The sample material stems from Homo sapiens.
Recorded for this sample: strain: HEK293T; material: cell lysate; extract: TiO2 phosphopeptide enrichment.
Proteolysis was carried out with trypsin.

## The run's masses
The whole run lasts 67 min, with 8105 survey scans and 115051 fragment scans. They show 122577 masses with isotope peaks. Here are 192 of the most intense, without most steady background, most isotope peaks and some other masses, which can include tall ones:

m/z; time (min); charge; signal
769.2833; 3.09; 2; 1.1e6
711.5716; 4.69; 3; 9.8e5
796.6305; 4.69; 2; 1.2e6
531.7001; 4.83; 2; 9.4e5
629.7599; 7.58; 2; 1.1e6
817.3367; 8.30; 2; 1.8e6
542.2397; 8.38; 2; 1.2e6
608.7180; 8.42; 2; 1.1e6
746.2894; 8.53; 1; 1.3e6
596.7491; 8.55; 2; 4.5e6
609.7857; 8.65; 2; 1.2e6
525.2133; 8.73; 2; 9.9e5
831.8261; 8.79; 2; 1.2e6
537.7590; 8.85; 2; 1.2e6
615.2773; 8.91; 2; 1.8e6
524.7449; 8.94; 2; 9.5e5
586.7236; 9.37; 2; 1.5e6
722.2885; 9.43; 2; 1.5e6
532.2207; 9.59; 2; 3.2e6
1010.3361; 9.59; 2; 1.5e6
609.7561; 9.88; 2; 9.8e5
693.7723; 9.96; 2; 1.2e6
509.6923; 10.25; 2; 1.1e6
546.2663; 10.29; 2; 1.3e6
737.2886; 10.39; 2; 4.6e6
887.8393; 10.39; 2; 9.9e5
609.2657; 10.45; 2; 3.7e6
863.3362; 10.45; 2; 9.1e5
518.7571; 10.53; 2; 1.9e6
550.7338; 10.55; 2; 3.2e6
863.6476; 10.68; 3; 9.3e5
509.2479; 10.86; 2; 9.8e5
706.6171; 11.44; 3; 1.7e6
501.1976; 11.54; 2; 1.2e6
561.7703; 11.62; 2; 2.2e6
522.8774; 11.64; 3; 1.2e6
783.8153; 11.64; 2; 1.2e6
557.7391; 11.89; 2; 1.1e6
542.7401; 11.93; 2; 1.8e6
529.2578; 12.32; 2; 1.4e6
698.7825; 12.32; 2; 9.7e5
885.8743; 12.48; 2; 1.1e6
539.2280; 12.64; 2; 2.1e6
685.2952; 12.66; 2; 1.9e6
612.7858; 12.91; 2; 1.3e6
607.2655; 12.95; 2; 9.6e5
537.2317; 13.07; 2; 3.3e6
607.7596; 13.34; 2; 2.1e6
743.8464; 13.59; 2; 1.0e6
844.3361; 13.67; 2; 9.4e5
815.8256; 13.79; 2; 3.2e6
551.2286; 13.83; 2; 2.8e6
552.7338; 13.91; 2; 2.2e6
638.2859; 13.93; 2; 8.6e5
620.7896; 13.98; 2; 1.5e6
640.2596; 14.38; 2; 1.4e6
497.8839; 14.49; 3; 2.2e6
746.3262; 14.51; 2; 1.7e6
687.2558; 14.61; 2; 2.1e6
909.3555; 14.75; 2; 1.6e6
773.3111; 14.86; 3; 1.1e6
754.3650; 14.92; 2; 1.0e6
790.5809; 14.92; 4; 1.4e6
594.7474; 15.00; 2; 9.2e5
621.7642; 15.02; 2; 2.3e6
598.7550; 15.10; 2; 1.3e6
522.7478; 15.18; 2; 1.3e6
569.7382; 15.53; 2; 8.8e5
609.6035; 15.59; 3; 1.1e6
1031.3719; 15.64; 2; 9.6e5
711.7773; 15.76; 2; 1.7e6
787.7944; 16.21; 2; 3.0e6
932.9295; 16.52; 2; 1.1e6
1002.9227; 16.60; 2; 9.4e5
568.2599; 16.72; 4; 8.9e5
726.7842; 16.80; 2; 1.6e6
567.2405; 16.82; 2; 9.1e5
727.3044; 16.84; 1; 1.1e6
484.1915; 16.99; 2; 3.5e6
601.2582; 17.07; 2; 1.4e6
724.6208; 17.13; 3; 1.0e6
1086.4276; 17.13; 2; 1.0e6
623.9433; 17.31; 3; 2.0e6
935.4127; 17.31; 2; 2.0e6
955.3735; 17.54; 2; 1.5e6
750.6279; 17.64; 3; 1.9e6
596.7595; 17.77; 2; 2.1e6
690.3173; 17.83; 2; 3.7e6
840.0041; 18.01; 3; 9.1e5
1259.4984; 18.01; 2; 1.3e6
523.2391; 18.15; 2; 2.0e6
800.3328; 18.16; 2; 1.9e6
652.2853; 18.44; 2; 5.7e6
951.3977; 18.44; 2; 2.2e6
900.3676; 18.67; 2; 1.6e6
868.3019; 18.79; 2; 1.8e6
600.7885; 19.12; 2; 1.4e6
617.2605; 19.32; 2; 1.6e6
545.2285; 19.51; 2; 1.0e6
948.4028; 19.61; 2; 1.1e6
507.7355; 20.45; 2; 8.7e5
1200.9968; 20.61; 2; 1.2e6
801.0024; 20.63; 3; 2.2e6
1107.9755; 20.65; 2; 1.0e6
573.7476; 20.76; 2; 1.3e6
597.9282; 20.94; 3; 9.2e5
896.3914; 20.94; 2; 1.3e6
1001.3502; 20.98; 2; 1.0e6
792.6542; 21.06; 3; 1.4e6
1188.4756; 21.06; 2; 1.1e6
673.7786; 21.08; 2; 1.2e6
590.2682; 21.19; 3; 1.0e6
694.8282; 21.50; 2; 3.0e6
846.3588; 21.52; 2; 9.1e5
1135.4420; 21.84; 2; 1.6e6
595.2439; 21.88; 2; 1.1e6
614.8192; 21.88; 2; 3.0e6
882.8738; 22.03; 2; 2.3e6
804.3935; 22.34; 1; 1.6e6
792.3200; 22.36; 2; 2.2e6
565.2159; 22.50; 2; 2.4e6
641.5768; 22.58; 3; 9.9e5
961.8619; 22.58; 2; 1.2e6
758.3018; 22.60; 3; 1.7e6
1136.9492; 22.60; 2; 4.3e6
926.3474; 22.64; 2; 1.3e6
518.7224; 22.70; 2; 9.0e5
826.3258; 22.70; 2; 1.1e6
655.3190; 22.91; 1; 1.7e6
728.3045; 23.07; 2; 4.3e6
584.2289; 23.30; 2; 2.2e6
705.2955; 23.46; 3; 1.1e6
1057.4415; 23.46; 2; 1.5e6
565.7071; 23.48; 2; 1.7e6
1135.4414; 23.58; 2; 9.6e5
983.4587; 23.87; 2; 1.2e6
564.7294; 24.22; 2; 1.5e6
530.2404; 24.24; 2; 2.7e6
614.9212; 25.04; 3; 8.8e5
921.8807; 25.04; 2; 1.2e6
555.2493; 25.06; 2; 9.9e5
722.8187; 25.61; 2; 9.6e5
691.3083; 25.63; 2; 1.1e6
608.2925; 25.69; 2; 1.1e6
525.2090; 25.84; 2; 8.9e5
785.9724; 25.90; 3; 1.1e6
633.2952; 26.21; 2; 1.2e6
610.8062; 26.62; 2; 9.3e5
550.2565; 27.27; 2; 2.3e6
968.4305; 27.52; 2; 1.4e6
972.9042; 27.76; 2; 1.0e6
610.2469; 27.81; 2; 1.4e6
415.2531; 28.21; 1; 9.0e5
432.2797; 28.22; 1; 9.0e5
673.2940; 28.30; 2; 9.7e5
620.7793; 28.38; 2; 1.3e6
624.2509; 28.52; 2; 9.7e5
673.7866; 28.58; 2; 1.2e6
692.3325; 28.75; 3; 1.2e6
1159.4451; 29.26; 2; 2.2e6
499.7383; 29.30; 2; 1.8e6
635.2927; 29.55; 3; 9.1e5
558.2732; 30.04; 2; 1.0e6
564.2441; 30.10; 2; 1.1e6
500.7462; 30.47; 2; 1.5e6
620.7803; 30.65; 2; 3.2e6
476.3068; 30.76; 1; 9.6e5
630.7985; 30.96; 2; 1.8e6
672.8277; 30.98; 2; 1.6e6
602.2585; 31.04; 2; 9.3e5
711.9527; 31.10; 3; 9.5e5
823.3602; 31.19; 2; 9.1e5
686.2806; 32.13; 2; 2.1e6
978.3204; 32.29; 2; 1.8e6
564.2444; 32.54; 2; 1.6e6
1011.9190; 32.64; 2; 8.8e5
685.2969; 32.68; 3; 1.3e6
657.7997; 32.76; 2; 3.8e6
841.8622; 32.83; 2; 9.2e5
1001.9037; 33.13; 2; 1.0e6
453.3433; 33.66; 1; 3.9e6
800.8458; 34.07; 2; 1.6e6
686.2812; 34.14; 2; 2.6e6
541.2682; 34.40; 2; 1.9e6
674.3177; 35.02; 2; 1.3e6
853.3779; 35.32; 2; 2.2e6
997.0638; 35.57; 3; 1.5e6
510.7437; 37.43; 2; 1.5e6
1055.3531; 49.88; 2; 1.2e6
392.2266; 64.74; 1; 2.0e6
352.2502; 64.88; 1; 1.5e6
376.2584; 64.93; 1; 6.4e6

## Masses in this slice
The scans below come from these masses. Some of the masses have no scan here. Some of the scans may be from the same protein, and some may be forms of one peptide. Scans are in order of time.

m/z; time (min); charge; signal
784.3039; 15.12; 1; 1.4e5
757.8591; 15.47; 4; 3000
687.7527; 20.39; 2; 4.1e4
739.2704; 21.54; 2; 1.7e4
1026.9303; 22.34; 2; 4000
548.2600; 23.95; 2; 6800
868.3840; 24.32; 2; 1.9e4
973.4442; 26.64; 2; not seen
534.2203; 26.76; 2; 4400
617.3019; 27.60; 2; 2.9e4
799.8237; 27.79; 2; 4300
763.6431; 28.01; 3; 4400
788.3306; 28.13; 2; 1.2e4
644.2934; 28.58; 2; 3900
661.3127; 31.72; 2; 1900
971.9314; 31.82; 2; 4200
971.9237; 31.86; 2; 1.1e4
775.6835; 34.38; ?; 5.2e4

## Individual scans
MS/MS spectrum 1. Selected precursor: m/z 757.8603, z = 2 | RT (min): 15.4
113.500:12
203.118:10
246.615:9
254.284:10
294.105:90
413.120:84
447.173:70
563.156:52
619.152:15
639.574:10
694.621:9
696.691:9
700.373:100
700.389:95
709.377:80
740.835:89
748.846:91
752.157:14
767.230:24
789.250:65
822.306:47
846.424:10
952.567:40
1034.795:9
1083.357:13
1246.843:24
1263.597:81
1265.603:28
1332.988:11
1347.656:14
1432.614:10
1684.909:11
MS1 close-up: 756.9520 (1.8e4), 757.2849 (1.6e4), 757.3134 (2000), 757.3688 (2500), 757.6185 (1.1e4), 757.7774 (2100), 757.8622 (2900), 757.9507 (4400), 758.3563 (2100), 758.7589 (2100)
Fragment matches: 563.16: b5 | 748.85: p-H2O++ | 789.25: b7 | 952.57: y8 | 1263.60: y11
Peptide matches:
1. NHGSS(ph)PEQVVRPK, 0.70
2. NHGS(ph)SPEQVVRPK, 0.15
Protein: E3 ubiquitin-protein ligase Praja-2 (PJA2, O43164)

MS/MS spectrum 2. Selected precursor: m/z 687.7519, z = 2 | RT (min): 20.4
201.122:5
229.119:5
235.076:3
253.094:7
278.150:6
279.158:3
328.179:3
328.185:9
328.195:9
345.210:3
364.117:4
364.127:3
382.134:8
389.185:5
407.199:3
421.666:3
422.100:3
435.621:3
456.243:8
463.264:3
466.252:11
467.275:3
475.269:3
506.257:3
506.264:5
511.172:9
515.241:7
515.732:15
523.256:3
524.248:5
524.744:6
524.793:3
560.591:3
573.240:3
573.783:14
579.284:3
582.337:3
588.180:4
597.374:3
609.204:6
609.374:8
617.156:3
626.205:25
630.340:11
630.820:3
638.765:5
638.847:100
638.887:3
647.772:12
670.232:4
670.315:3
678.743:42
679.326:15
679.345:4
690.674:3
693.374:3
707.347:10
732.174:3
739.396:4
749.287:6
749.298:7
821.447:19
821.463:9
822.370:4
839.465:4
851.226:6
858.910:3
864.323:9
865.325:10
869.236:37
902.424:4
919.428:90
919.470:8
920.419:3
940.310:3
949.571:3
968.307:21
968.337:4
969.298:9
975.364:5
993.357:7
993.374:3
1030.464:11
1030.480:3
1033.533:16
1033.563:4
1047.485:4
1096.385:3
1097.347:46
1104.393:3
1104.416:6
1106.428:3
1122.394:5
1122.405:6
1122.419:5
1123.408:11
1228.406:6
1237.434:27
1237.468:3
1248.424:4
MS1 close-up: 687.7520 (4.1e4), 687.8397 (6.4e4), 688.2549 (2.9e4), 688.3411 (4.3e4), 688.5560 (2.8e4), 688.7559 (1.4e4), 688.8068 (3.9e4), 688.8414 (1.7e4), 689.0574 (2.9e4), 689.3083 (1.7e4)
Fragment matches: 253.09: b2 | 278.15: y2 | 364.13: b3-H2O | 382.13: b3 | 389.19: y3-H2O | 407.20: y3 | 506.26: y4 | 511.17: b4 | 626.21: b5 | 638.77: p-H3PO4++ | 678.74: p-H2O++ | 749.30: y5 | 851.23: b6-H2O | 864.32: y6 | 865.33: y6 13C | 869.24: b6 | 940.31: a7 | 968.31: b7 | 975.36: y7-H2O | 993.36: y7 | 1097.35: b8 | 1104.39: y8-H2O | 1122.41: y8 | 1228.41: b9 | 1237.43: y9
Peptide matches:
1. HDEEDY(ph)VEMK, 0.99
Protein: Sin3 histone deacetylase corepressor complex component SDS3 (SUDS3, Q9H7L9)

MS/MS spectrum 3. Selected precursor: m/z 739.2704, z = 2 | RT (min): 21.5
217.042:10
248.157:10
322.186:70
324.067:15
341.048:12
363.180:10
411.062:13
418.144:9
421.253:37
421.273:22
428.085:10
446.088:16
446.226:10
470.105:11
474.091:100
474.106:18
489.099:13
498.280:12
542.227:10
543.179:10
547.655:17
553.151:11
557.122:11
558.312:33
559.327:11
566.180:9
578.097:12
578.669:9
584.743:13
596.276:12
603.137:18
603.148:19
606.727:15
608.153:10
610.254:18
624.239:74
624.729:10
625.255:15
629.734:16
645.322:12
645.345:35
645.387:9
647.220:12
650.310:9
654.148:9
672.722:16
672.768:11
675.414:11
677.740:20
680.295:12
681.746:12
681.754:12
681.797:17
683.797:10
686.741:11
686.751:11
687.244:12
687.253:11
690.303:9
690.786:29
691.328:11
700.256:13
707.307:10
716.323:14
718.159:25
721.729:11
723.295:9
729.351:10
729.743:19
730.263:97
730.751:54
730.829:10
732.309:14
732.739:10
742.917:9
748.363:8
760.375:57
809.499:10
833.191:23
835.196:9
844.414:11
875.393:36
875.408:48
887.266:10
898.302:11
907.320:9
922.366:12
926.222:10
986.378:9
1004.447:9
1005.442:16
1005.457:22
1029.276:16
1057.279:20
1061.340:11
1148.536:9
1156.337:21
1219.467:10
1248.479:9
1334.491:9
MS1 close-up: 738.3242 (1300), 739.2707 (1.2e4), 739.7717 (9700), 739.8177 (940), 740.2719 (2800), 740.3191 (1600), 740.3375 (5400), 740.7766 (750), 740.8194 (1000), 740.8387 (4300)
Fragment matches: 322.19: y2 | 421.25: y3 | 446.09: a3 | 474.09: b3 | 558.31: y4 | 578.67: b9++ | 603.14: b4 | 624.24: y9++ | 645.35: y5 | 681.75: y10++ | 718.16: b5 | 730.26: p-H2O++ | 730.75: p-NH3++ | 760.38: y6 | 833.19: b6 | 875.41: y7 | 1004.45: y8 | 1029.28: a8 | 1057.28: b8 | 1156.34: b9
Peptide matches:
1. DDY(ph)EDDSHVFR, 0.99
Protein: Intracellular hyaluronan-binding protein 4 (HABP4, Q5JVS0)

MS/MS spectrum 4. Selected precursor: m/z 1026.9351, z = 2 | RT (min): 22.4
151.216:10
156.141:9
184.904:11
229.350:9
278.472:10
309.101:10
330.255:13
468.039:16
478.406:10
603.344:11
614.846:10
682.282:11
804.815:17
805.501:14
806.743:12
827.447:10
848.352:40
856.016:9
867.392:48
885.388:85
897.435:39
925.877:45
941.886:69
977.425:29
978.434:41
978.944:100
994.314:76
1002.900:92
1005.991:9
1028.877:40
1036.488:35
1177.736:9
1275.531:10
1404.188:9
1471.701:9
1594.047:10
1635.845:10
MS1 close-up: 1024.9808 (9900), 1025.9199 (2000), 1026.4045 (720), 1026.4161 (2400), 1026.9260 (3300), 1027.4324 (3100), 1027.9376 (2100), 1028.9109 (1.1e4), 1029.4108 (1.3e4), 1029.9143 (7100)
Fragment matches: no ion series assigned
Peptide matches: unknown

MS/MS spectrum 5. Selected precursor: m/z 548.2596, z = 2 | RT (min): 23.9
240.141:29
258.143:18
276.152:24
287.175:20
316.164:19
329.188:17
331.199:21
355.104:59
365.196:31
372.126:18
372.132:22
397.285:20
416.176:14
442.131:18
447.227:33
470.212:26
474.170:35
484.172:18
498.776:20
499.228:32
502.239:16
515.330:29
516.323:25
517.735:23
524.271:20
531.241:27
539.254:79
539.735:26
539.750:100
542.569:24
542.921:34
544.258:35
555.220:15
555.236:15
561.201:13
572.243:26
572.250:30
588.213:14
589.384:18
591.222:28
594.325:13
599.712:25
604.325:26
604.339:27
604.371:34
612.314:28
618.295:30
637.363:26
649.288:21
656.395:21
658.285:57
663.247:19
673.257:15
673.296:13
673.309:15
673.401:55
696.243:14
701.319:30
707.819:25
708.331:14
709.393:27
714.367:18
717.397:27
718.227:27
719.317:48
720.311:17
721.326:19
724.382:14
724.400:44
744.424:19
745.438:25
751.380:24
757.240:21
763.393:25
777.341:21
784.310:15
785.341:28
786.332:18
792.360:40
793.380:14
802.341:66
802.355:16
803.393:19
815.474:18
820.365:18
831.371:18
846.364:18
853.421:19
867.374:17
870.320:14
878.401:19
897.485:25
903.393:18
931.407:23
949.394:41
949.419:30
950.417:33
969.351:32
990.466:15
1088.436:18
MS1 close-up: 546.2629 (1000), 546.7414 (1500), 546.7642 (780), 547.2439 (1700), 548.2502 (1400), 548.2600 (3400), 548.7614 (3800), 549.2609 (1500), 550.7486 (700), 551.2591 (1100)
Fragment matches: 258.14: y2-H2O | 276.15: y2 | 355.10: b2-NH3 | 372.13: b2 | 442.13: b3-NH3 | 524.27: y4 | 539.25: p-H2O++ | 539.75: p-NH3++ | 555.22: b4-NH3 | 572.25: b4 | 591.22: internal Y(ph)SIF | 637.36: y5 | 701.32: b5-H2O | 719.32: b5 | 724.38: y6 | 802.36: b6-H2O | 820.37: b6 | 931.41: b7-H2O | 949.39: b7
Peptide matches:
1. KY(ph)SIFTEK, 0.99
Protein: Cysteine protease ATG4B (ATG4B, Q9Y4P1)

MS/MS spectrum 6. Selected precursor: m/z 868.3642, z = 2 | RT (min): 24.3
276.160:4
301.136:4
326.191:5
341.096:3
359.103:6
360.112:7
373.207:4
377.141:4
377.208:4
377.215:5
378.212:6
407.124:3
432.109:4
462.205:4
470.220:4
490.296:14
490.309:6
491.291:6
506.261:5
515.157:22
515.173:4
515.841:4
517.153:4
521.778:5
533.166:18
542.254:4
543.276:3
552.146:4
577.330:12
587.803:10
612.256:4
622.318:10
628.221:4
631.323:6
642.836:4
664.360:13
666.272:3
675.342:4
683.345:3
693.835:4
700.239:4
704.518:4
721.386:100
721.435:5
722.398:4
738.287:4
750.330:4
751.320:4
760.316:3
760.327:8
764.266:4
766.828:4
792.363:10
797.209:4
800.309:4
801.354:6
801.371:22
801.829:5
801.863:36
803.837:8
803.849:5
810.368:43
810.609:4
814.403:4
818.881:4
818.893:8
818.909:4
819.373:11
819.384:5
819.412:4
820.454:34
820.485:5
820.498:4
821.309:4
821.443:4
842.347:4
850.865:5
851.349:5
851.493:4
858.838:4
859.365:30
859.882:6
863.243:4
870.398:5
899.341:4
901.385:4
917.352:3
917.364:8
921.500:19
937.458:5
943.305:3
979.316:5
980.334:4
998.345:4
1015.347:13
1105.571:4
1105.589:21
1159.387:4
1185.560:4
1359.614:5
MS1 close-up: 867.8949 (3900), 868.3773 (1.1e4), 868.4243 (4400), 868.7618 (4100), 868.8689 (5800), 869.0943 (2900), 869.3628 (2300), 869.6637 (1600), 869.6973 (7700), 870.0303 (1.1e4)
Fragment matches: 359.10: b3-H2O | 377.22: y3 | 490.30: y4 | 533.17: b5-H3PO4 | 577.33: y5 | 587.80: y12-H3PO4++ | 631.32: y13-H3PO4++ | 664.36: y6 | 721.39: y7 | 751.32: y14-H2O++ | 760.33: y14++ | 797.21: b7-H2O | 803.84: y15++ | 819.37: p-H3PO4++ | 820.45: y8 | 859.37: p-H2O++ | 917.36: b9-H3PO4 | 921.50: y9 | 1015.35: b9 | 1105.59: y11 | 1159.39: b11 | 1359.61: y13
Peptide matches:
1. ESC(cam)SS(ph)PSTVGSSLTTR, 0.95
Protein: BRCA2-interacting transcriptional repressor EMSY (EMSY, Q7Z589)

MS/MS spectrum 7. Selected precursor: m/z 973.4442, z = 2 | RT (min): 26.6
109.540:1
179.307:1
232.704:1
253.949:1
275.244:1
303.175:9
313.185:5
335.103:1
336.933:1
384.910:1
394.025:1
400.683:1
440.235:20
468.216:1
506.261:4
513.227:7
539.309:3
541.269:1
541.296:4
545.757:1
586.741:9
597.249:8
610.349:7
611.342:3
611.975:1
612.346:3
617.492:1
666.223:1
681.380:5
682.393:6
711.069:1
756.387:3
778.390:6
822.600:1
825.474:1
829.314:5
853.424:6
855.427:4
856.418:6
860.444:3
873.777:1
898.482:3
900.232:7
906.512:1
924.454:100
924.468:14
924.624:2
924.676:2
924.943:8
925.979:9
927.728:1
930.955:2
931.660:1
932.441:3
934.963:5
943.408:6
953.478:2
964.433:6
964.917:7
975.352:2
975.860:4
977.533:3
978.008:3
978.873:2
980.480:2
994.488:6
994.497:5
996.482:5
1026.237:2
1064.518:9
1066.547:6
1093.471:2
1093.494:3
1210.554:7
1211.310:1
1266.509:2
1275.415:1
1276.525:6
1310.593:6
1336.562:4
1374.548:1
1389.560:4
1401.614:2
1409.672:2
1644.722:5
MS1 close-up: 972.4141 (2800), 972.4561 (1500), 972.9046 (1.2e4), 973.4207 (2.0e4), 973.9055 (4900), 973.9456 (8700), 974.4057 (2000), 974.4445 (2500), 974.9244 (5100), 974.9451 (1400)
Fragment matches: 303.18: y2 | 313.19: b3 | 440.24: y3 | 539.31: y4 | 541.30: b5 | 610.35: y5 | 681.38: y6 | 778.39: y7-H2O | 853.42: y8 | 855.43: b8 | 924.45: p-H3PO4++ | 964.43: p-H2O++ | 964.92: p-NH3++ | 1064.52: y11-H3PO4 | 1093.47: b10 | 1276.53: y12 | 1336.56: b13 | 1389.56: b14-H2O
Peptide matches:
1. ALQDLENAAS(ph)GDAAVHQR, 0.98
Protein: Regulation of nuclear pre-mRNA domain-containing protein 1A (RPRD1A, Q96P16)

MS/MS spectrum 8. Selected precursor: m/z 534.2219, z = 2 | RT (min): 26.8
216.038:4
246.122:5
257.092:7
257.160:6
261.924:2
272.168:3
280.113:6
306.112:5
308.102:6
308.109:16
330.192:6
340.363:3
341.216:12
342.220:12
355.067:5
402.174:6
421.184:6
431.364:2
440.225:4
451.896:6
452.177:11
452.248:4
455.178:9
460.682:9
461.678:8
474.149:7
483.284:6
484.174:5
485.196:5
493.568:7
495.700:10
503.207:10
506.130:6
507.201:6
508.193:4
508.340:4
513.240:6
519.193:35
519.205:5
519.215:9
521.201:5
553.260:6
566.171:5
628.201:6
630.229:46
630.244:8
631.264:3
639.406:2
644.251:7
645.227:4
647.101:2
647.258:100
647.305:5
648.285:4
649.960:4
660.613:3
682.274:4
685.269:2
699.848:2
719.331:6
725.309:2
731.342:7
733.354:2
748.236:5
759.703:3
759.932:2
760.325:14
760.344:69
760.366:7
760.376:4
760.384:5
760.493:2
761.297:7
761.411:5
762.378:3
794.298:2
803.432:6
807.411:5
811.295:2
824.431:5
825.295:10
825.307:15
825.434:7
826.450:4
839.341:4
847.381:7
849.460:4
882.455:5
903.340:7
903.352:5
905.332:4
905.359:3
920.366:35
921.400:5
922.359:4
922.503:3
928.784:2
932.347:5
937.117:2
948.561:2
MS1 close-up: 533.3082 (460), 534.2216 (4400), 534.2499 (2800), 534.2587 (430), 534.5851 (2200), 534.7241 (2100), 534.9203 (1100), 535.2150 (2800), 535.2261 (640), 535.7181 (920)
Fragment matches: 280.11: a2 | 308.11: b2 | 421.18: b3 | 452.18: y6-NH3++ | 460.68: y6++ | 519.19: y3 | 630.23: y4-NH3 | 647.26: y4 | 760.34: y5 | 903.34: y6-NH3 | 920.37: y6
Peptide matches:
1. FC(cam)LQY(ph)TR, 0.95
Protein: Eukaryotic translation initiation factor 3 subunit A (EIF3A, Q14152)

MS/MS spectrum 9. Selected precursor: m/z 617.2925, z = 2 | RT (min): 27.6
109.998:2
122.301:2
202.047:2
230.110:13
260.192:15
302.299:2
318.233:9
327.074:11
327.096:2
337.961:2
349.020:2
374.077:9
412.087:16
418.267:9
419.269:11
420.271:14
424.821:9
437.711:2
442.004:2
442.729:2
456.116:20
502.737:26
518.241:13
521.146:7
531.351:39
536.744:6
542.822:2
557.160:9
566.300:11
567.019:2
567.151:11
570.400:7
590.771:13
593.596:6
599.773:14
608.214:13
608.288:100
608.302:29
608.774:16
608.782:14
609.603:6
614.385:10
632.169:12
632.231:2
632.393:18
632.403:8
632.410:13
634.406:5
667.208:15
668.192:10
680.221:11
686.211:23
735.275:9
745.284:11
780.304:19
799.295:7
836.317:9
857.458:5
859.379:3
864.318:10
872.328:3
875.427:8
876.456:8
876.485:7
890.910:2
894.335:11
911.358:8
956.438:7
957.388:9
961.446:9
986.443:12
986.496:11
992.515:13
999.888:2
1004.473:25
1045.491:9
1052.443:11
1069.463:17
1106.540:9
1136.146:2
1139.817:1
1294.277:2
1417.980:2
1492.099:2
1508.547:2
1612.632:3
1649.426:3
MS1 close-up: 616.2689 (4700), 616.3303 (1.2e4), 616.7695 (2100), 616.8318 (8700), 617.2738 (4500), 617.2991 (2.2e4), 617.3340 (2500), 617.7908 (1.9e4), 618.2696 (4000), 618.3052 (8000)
Fragment matches: 230.11: b2 | 260.19: y2 | 418.27: y4 | 502.74: y8++ | 531.35: y5 | 608.29: p-H2O++ | 608.78: p-NH3++ | 614.39: y6-H2O | 632.39: y6 | 686.21: b5-NH3 | 799.30: b6-NH3 | 875.43: y7 | 986.44: y8-H2O | 1004.47: y8 | 1069.46: b9-H2O
Peptide matches:
1. QTEY(ph)TLTGLK, 0.99
Protein: Fibronectin type III and SPRY domain-containing protein 1 (FSD1, Q9BTV5)

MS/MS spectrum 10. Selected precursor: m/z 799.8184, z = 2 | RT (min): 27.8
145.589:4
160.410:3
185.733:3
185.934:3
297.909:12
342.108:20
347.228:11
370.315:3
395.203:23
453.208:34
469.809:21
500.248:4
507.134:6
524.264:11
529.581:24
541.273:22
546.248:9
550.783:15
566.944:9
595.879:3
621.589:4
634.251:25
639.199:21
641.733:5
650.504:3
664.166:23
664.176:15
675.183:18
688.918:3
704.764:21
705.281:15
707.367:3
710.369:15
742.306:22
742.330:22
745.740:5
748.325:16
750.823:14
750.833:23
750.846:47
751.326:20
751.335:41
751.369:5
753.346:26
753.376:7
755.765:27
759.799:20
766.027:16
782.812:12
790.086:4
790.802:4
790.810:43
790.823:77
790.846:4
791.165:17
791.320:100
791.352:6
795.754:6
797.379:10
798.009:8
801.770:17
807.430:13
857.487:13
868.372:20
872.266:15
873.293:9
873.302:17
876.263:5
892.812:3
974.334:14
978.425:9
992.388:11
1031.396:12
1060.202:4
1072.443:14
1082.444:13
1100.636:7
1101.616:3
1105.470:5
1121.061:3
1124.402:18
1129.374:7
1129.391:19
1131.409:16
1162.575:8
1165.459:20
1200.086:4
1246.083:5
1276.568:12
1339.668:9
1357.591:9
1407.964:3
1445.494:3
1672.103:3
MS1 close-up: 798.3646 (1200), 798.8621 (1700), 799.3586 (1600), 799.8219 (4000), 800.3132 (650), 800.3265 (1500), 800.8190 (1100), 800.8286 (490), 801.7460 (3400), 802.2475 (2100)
Fragment matches: 453.21: b5-NH3 | 541.27: b6 | 641.73: y12-NH3++ | 705.28: y7 | 750.82: p-H3PO4++ | 751.33: p-H3PO4++ 13C | 790.81: p-H2O++ | 872.27: y8 | 1124.40: b10 | 1129.39: y10
Peptide matches:
1. QNGGLAWS(ph)DDADGGR, 0.90
Protein: AT-rich interactive domain-containing protein 3B (ARID3B, Q8IVW6)

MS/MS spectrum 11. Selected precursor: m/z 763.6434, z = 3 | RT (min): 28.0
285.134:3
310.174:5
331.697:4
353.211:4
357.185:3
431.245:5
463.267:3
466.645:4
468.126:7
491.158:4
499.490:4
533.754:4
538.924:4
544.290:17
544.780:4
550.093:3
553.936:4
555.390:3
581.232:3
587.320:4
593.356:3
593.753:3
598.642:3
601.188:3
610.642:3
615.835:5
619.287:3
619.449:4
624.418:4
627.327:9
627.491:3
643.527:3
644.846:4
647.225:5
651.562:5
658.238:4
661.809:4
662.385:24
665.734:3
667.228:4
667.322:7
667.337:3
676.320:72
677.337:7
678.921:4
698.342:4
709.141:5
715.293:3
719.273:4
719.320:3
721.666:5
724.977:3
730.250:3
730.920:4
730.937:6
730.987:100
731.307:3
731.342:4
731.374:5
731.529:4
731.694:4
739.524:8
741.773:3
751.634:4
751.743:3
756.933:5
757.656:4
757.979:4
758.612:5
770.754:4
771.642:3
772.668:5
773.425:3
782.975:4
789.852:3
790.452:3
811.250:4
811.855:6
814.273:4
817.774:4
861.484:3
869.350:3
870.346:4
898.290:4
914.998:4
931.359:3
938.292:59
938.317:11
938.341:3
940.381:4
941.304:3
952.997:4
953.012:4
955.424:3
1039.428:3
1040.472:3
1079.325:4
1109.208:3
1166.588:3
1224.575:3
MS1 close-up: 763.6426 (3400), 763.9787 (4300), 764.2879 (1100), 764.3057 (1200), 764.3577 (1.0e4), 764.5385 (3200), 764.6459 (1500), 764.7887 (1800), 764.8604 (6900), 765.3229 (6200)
Fragment matches: 310.17: y2 | 331.70: y6++ | 431.25: y8++ | 468.13: b3 | 544.29: y10++ | 619.29: y11-NH3++ | 627.33: y12-H3PO4++ | 662.39: y6 | 665.73: b11-H3PO4++ | 667.32: y12-H2O++ | 676.32: y12++ | 730.99: p-H3PO4+++ | 757.98: p-NH3+++ | 773.43: y7-NH3 | 789.85: y14-NH3++ | 790.45: y7 | 814.27: b13++ | 861.48: y8 | 870.35: b15-H3PO4++ | 938.29: b7
Peptide matches:
1. HY(ph)SPEDEPS(ph)PEAQPIAAYK, 0.80
2. HYS(ph)PEDEPS(ph)PEAQPIAAYK, 0.05
Protein: Uncharacterized protein FLJ45252 (Q6ZSR9)

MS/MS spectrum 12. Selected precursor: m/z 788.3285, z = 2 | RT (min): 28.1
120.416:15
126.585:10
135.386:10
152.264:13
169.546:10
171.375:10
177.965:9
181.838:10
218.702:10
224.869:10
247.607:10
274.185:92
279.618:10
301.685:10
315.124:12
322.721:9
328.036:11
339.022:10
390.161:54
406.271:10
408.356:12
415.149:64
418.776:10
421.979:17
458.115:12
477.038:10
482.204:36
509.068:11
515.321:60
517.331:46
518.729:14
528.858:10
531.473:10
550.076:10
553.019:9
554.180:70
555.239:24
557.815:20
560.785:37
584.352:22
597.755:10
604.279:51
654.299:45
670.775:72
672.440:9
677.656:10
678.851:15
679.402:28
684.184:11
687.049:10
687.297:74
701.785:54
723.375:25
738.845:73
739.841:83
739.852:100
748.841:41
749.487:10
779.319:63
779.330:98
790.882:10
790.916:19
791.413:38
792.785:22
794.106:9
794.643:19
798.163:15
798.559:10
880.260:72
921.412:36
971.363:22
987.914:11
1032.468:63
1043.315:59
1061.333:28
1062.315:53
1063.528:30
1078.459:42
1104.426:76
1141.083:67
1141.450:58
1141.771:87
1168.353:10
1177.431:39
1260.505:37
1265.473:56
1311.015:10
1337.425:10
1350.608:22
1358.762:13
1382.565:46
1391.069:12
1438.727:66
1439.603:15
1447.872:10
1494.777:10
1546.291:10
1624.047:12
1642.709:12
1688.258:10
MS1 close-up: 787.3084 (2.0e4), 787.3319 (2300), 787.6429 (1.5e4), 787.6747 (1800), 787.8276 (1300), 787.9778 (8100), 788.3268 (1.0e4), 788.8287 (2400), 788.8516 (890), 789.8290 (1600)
Fragment matches: 274.19: y2 | 515.32: y4 | 554.18: b5 | 779.32: p-H2O++ | 921.41: y6 | 1043.32: b8-H2O | 1061.33: b8
Peptide matches:
1. HGDEDTYY(ph)LQVR, 0.55
2. HGDEDTY(ph)YLQVR, 0.35
Protein: Tumor protein p73 (TP73, O15350)

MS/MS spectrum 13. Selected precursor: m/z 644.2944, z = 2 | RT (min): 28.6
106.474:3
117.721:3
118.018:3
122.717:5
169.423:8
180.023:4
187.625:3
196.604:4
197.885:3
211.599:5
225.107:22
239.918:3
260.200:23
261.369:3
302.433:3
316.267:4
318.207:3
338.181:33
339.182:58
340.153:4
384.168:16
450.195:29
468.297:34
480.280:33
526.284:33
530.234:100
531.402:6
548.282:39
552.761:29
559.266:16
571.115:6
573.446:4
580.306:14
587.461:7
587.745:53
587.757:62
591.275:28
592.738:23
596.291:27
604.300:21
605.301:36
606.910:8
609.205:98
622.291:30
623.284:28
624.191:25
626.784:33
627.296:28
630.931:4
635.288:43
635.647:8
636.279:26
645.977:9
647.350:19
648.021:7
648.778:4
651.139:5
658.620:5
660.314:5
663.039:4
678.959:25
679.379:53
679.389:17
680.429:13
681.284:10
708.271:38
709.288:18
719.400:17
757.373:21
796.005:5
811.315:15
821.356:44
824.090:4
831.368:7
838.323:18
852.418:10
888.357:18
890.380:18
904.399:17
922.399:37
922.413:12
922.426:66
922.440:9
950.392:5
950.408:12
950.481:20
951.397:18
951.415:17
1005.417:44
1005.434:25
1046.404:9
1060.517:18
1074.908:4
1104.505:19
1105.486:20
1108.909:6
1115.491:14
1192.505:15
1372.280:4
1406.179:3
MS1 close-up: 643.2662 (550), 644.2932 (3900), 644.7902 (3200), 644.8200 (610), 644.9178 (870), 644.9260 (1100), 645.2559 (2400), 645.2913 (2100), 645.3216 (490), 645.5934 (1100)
Fragment matches: 338.18: y2 | 450.20: y3-NH3 | 530.23: y7++ | 580.31: y4 | 587.75: y8++ | 609.21: b4 | 635.29: p-H2O++ | 679.38: y5 | 708.27: b5 | 821.36: b6 | 904.40: y6-H2O | 922.40: a7 | 922.41: y6 | 950.41: b7
Peptide matches:
1. IDHY(ph)VLEYR, 0.99
Protein: Fibronectin type III and SPRY domain-containing protein 1 (FSD1, Q9BTV5)

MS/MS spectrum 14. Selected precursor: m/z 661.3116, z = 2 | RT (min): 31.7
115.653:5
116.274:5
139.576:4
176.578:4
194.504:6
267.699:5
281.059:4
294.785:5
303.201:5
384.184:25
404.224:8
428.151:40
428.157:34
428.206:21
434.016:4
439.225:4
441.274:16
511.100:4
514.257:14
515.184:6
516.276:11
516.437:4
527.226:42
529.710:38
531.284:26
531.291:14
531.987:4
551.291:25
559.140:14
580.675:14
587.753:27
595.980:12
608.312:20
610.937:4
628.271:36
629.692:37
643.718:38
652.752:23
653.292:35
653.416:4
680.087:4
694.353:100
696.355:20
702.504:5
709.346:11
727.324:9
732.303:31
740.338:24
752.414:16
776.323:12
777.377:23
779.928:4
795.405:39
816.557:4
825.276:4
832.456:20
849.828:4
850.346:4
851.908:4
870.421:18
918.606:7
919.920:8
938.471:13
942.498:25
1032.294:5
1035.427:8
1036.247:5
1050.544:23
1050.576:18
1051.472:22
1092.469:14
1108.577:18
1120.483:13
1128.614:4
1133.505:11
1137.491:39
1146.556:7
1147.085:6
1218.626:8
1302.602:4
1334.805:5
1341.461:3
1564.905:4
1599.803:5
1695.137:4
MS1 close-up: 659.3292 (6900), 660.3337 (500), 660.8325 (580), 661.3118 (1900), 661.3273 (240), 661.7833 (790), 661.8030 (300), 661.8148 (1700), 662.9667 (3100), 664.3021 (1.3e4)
Fragment matches: 428.16: b3 | 439.23: y7-NH3++ | 514.26: y4-NH3 | 527.23: b4 | 531.29: y4 | 628.27: b5 | 694.35: y5 | 777.38: y6-H2O | 795.41: y6 | 1120.48: y8-NH3 | 1137.49: y8
Peptide matches:
1. LAY(ph)VTYQDIR, 0.99
Protein: Transcription factor E2F3 (E2F3, O00716) (or a close relative)

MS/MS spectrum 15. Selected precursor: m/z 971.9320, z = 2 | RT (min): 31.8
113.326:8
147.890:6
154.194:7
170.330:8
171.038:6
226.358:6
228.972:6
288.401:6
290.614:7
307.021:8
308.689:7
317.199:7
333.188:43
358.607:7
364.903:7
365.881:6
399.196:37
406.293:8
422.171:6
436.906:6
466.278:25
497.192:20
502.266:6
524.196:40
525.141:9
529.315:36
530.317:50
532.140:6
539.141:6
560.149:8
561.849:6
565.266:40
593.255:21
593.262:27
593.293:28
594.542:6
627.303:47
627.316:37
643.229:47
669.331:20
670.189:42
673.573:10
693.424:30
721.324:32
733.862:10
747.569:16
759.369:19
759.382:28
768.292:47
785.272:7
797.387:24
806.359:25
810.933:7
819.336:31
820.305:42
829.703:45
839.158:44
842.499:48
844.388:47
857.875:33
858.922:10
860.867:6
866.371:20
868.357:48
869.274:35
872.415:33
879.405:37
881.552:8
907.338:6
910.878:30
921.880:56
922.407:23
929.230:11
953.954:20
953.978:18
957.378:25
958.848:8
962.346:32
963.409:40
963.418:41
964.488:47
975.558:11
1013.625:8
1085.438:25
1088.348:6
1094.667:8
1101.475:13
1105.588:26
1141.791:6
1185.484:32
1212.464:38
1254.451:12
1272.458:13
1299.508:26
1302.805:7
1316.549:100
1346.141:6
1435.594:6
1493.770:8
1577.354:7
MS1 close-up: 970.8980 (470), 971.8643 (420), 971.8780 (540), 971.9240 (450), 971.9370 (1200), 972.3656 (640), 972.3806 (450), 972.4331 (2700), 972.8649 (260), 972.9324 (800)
Fragment matches: 333.19: y3 | 497.19: b5-NH3 | 529.32: y5 | 627.32: b6 | 759.37: y7 | 857.88: y15++ | 922.41: y16++ | 963.42: p-NH3++ | 1085.44: b9 | 1101.48: y9 | 1299.51: b11 | 1316.55: y11
Peptide matches:
1. VEGNNLSQY(ph)VDDPVTGR, 0.99
Protein: Tumor protein p73 (TP73, O15350)

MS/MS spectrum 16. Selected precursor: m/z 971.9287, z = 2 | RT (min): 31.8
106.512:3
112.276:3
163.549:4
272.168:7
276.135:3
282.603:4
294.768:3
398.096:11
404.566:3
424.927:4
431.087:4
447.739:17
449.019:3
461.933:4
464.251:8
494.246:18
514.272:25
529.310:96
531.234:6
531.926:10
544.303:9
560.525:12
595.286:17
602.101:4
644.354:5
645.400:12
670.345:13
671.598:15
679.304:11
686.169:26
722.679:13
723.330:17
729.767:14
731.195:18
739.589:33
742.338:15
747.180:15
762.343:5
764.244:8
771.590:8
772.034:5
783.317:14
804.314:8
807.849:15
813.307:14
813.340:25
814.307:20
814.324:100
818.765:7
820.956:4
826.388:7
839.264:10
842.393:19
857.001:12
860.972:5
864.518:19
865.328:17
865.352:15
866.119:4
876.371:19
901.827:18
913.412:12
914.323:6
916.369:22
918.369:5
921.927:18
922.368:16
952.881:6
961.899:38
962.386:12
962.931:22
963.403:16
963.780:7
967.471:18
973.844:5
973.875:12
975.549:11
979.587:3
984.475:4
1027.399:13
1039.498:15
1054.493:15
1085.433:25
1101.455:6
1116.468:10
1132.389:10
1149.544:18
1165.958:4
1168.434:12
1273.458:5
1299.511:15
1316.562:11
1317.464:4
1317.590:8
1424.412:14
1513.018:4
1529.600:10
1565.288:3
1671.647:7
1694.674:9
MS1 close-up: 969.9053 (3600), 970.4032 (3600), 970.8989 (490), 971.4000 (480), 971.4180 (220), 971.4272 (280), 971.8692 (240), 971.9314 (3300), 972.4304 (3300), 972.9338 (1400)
The same precursor as scan 15 and at about the same time. Recurring here: that scan's b9, b11, y5, y9 and y11.
Fragment matches: 529.31: y5 | 742.34: y7-NH3 | 842.39: b8 | 962.93: p-H2O++ | 963.40: p-NH3++ | 1085.43: b9 | 1101.46: y9 | 1299.51: b11 | 1316.56: y11 | 1694.67: b15-NH3
Peptide matches:
1. VEGNNLSQY(ph)VDDPVTGR, 0.80
2. VEGNNLS(ph)QYVDDPVTGR, 0.10
Protein: Tumor protein p73 (TP73, O15350)

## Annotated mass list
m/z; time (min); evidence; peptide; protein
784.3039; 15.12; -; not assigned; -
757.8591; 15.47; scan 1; NHGSS(ph)PEQVVRPK (site uncertain); PJA2
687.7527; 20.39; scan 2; HDEEDY(ph)VEMK; SUDS3
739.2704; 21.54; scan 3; DDY(ph)EDDSHVFR; HABP4
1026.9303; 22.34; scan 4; not assigned; -
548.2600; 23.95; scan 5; KY(ph)SIFTEK; ATG4B
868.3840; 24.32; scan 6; ESC(cam)SS(ph)PSTVGSSLTTR; EMSY
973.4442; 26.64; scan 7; ALQDLENAAS(ph)GDAAVHQR; RPRD1A
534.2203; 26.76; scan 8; FC(cam)LQY(ph)TR; EIF3A
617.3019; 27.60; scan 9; QTEY(ph)TLTGLK; FSD1
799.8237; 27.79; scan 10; QNGGLAWS(ph)DDADGGR; ARID3B
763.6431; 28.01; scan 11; HY(ph)SPEDEPS(ph)PEAQPIAAYK (site uncertain); Uncharacterized protein FLJ45252 (Q6ZSR9)
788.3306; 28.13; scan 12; HGDEDTYY(ph)LQVR (site uncertain); TP73
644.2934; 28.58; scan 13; IDHY(ph)VLEYR; FSD1
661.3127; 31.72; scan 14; LAY(ph)VTYQDIR; E2F3 (or a close relative)
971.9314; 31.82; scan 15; VEGNNLSQY(ph)VDDPVTGR; TP73
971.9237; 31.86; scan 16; VEGNNLSQY(ph)VDDPVTGR (site uncertain); TP73
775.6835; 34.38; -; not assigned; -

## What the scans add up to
- Scans 9 and 13: 2 peptides of Fibronectin type III and SPRY domain-containing protein 1 (FSD1, Q9BTV5). These scans cover residues 195-203 and 227-236 of its 496 residues.
- Scans 12, 15 and 16: 2 peptides of Tumor protein p73 (TP73, O15350). These scans cover residues 217-233 and 349-360 of its 636 residues.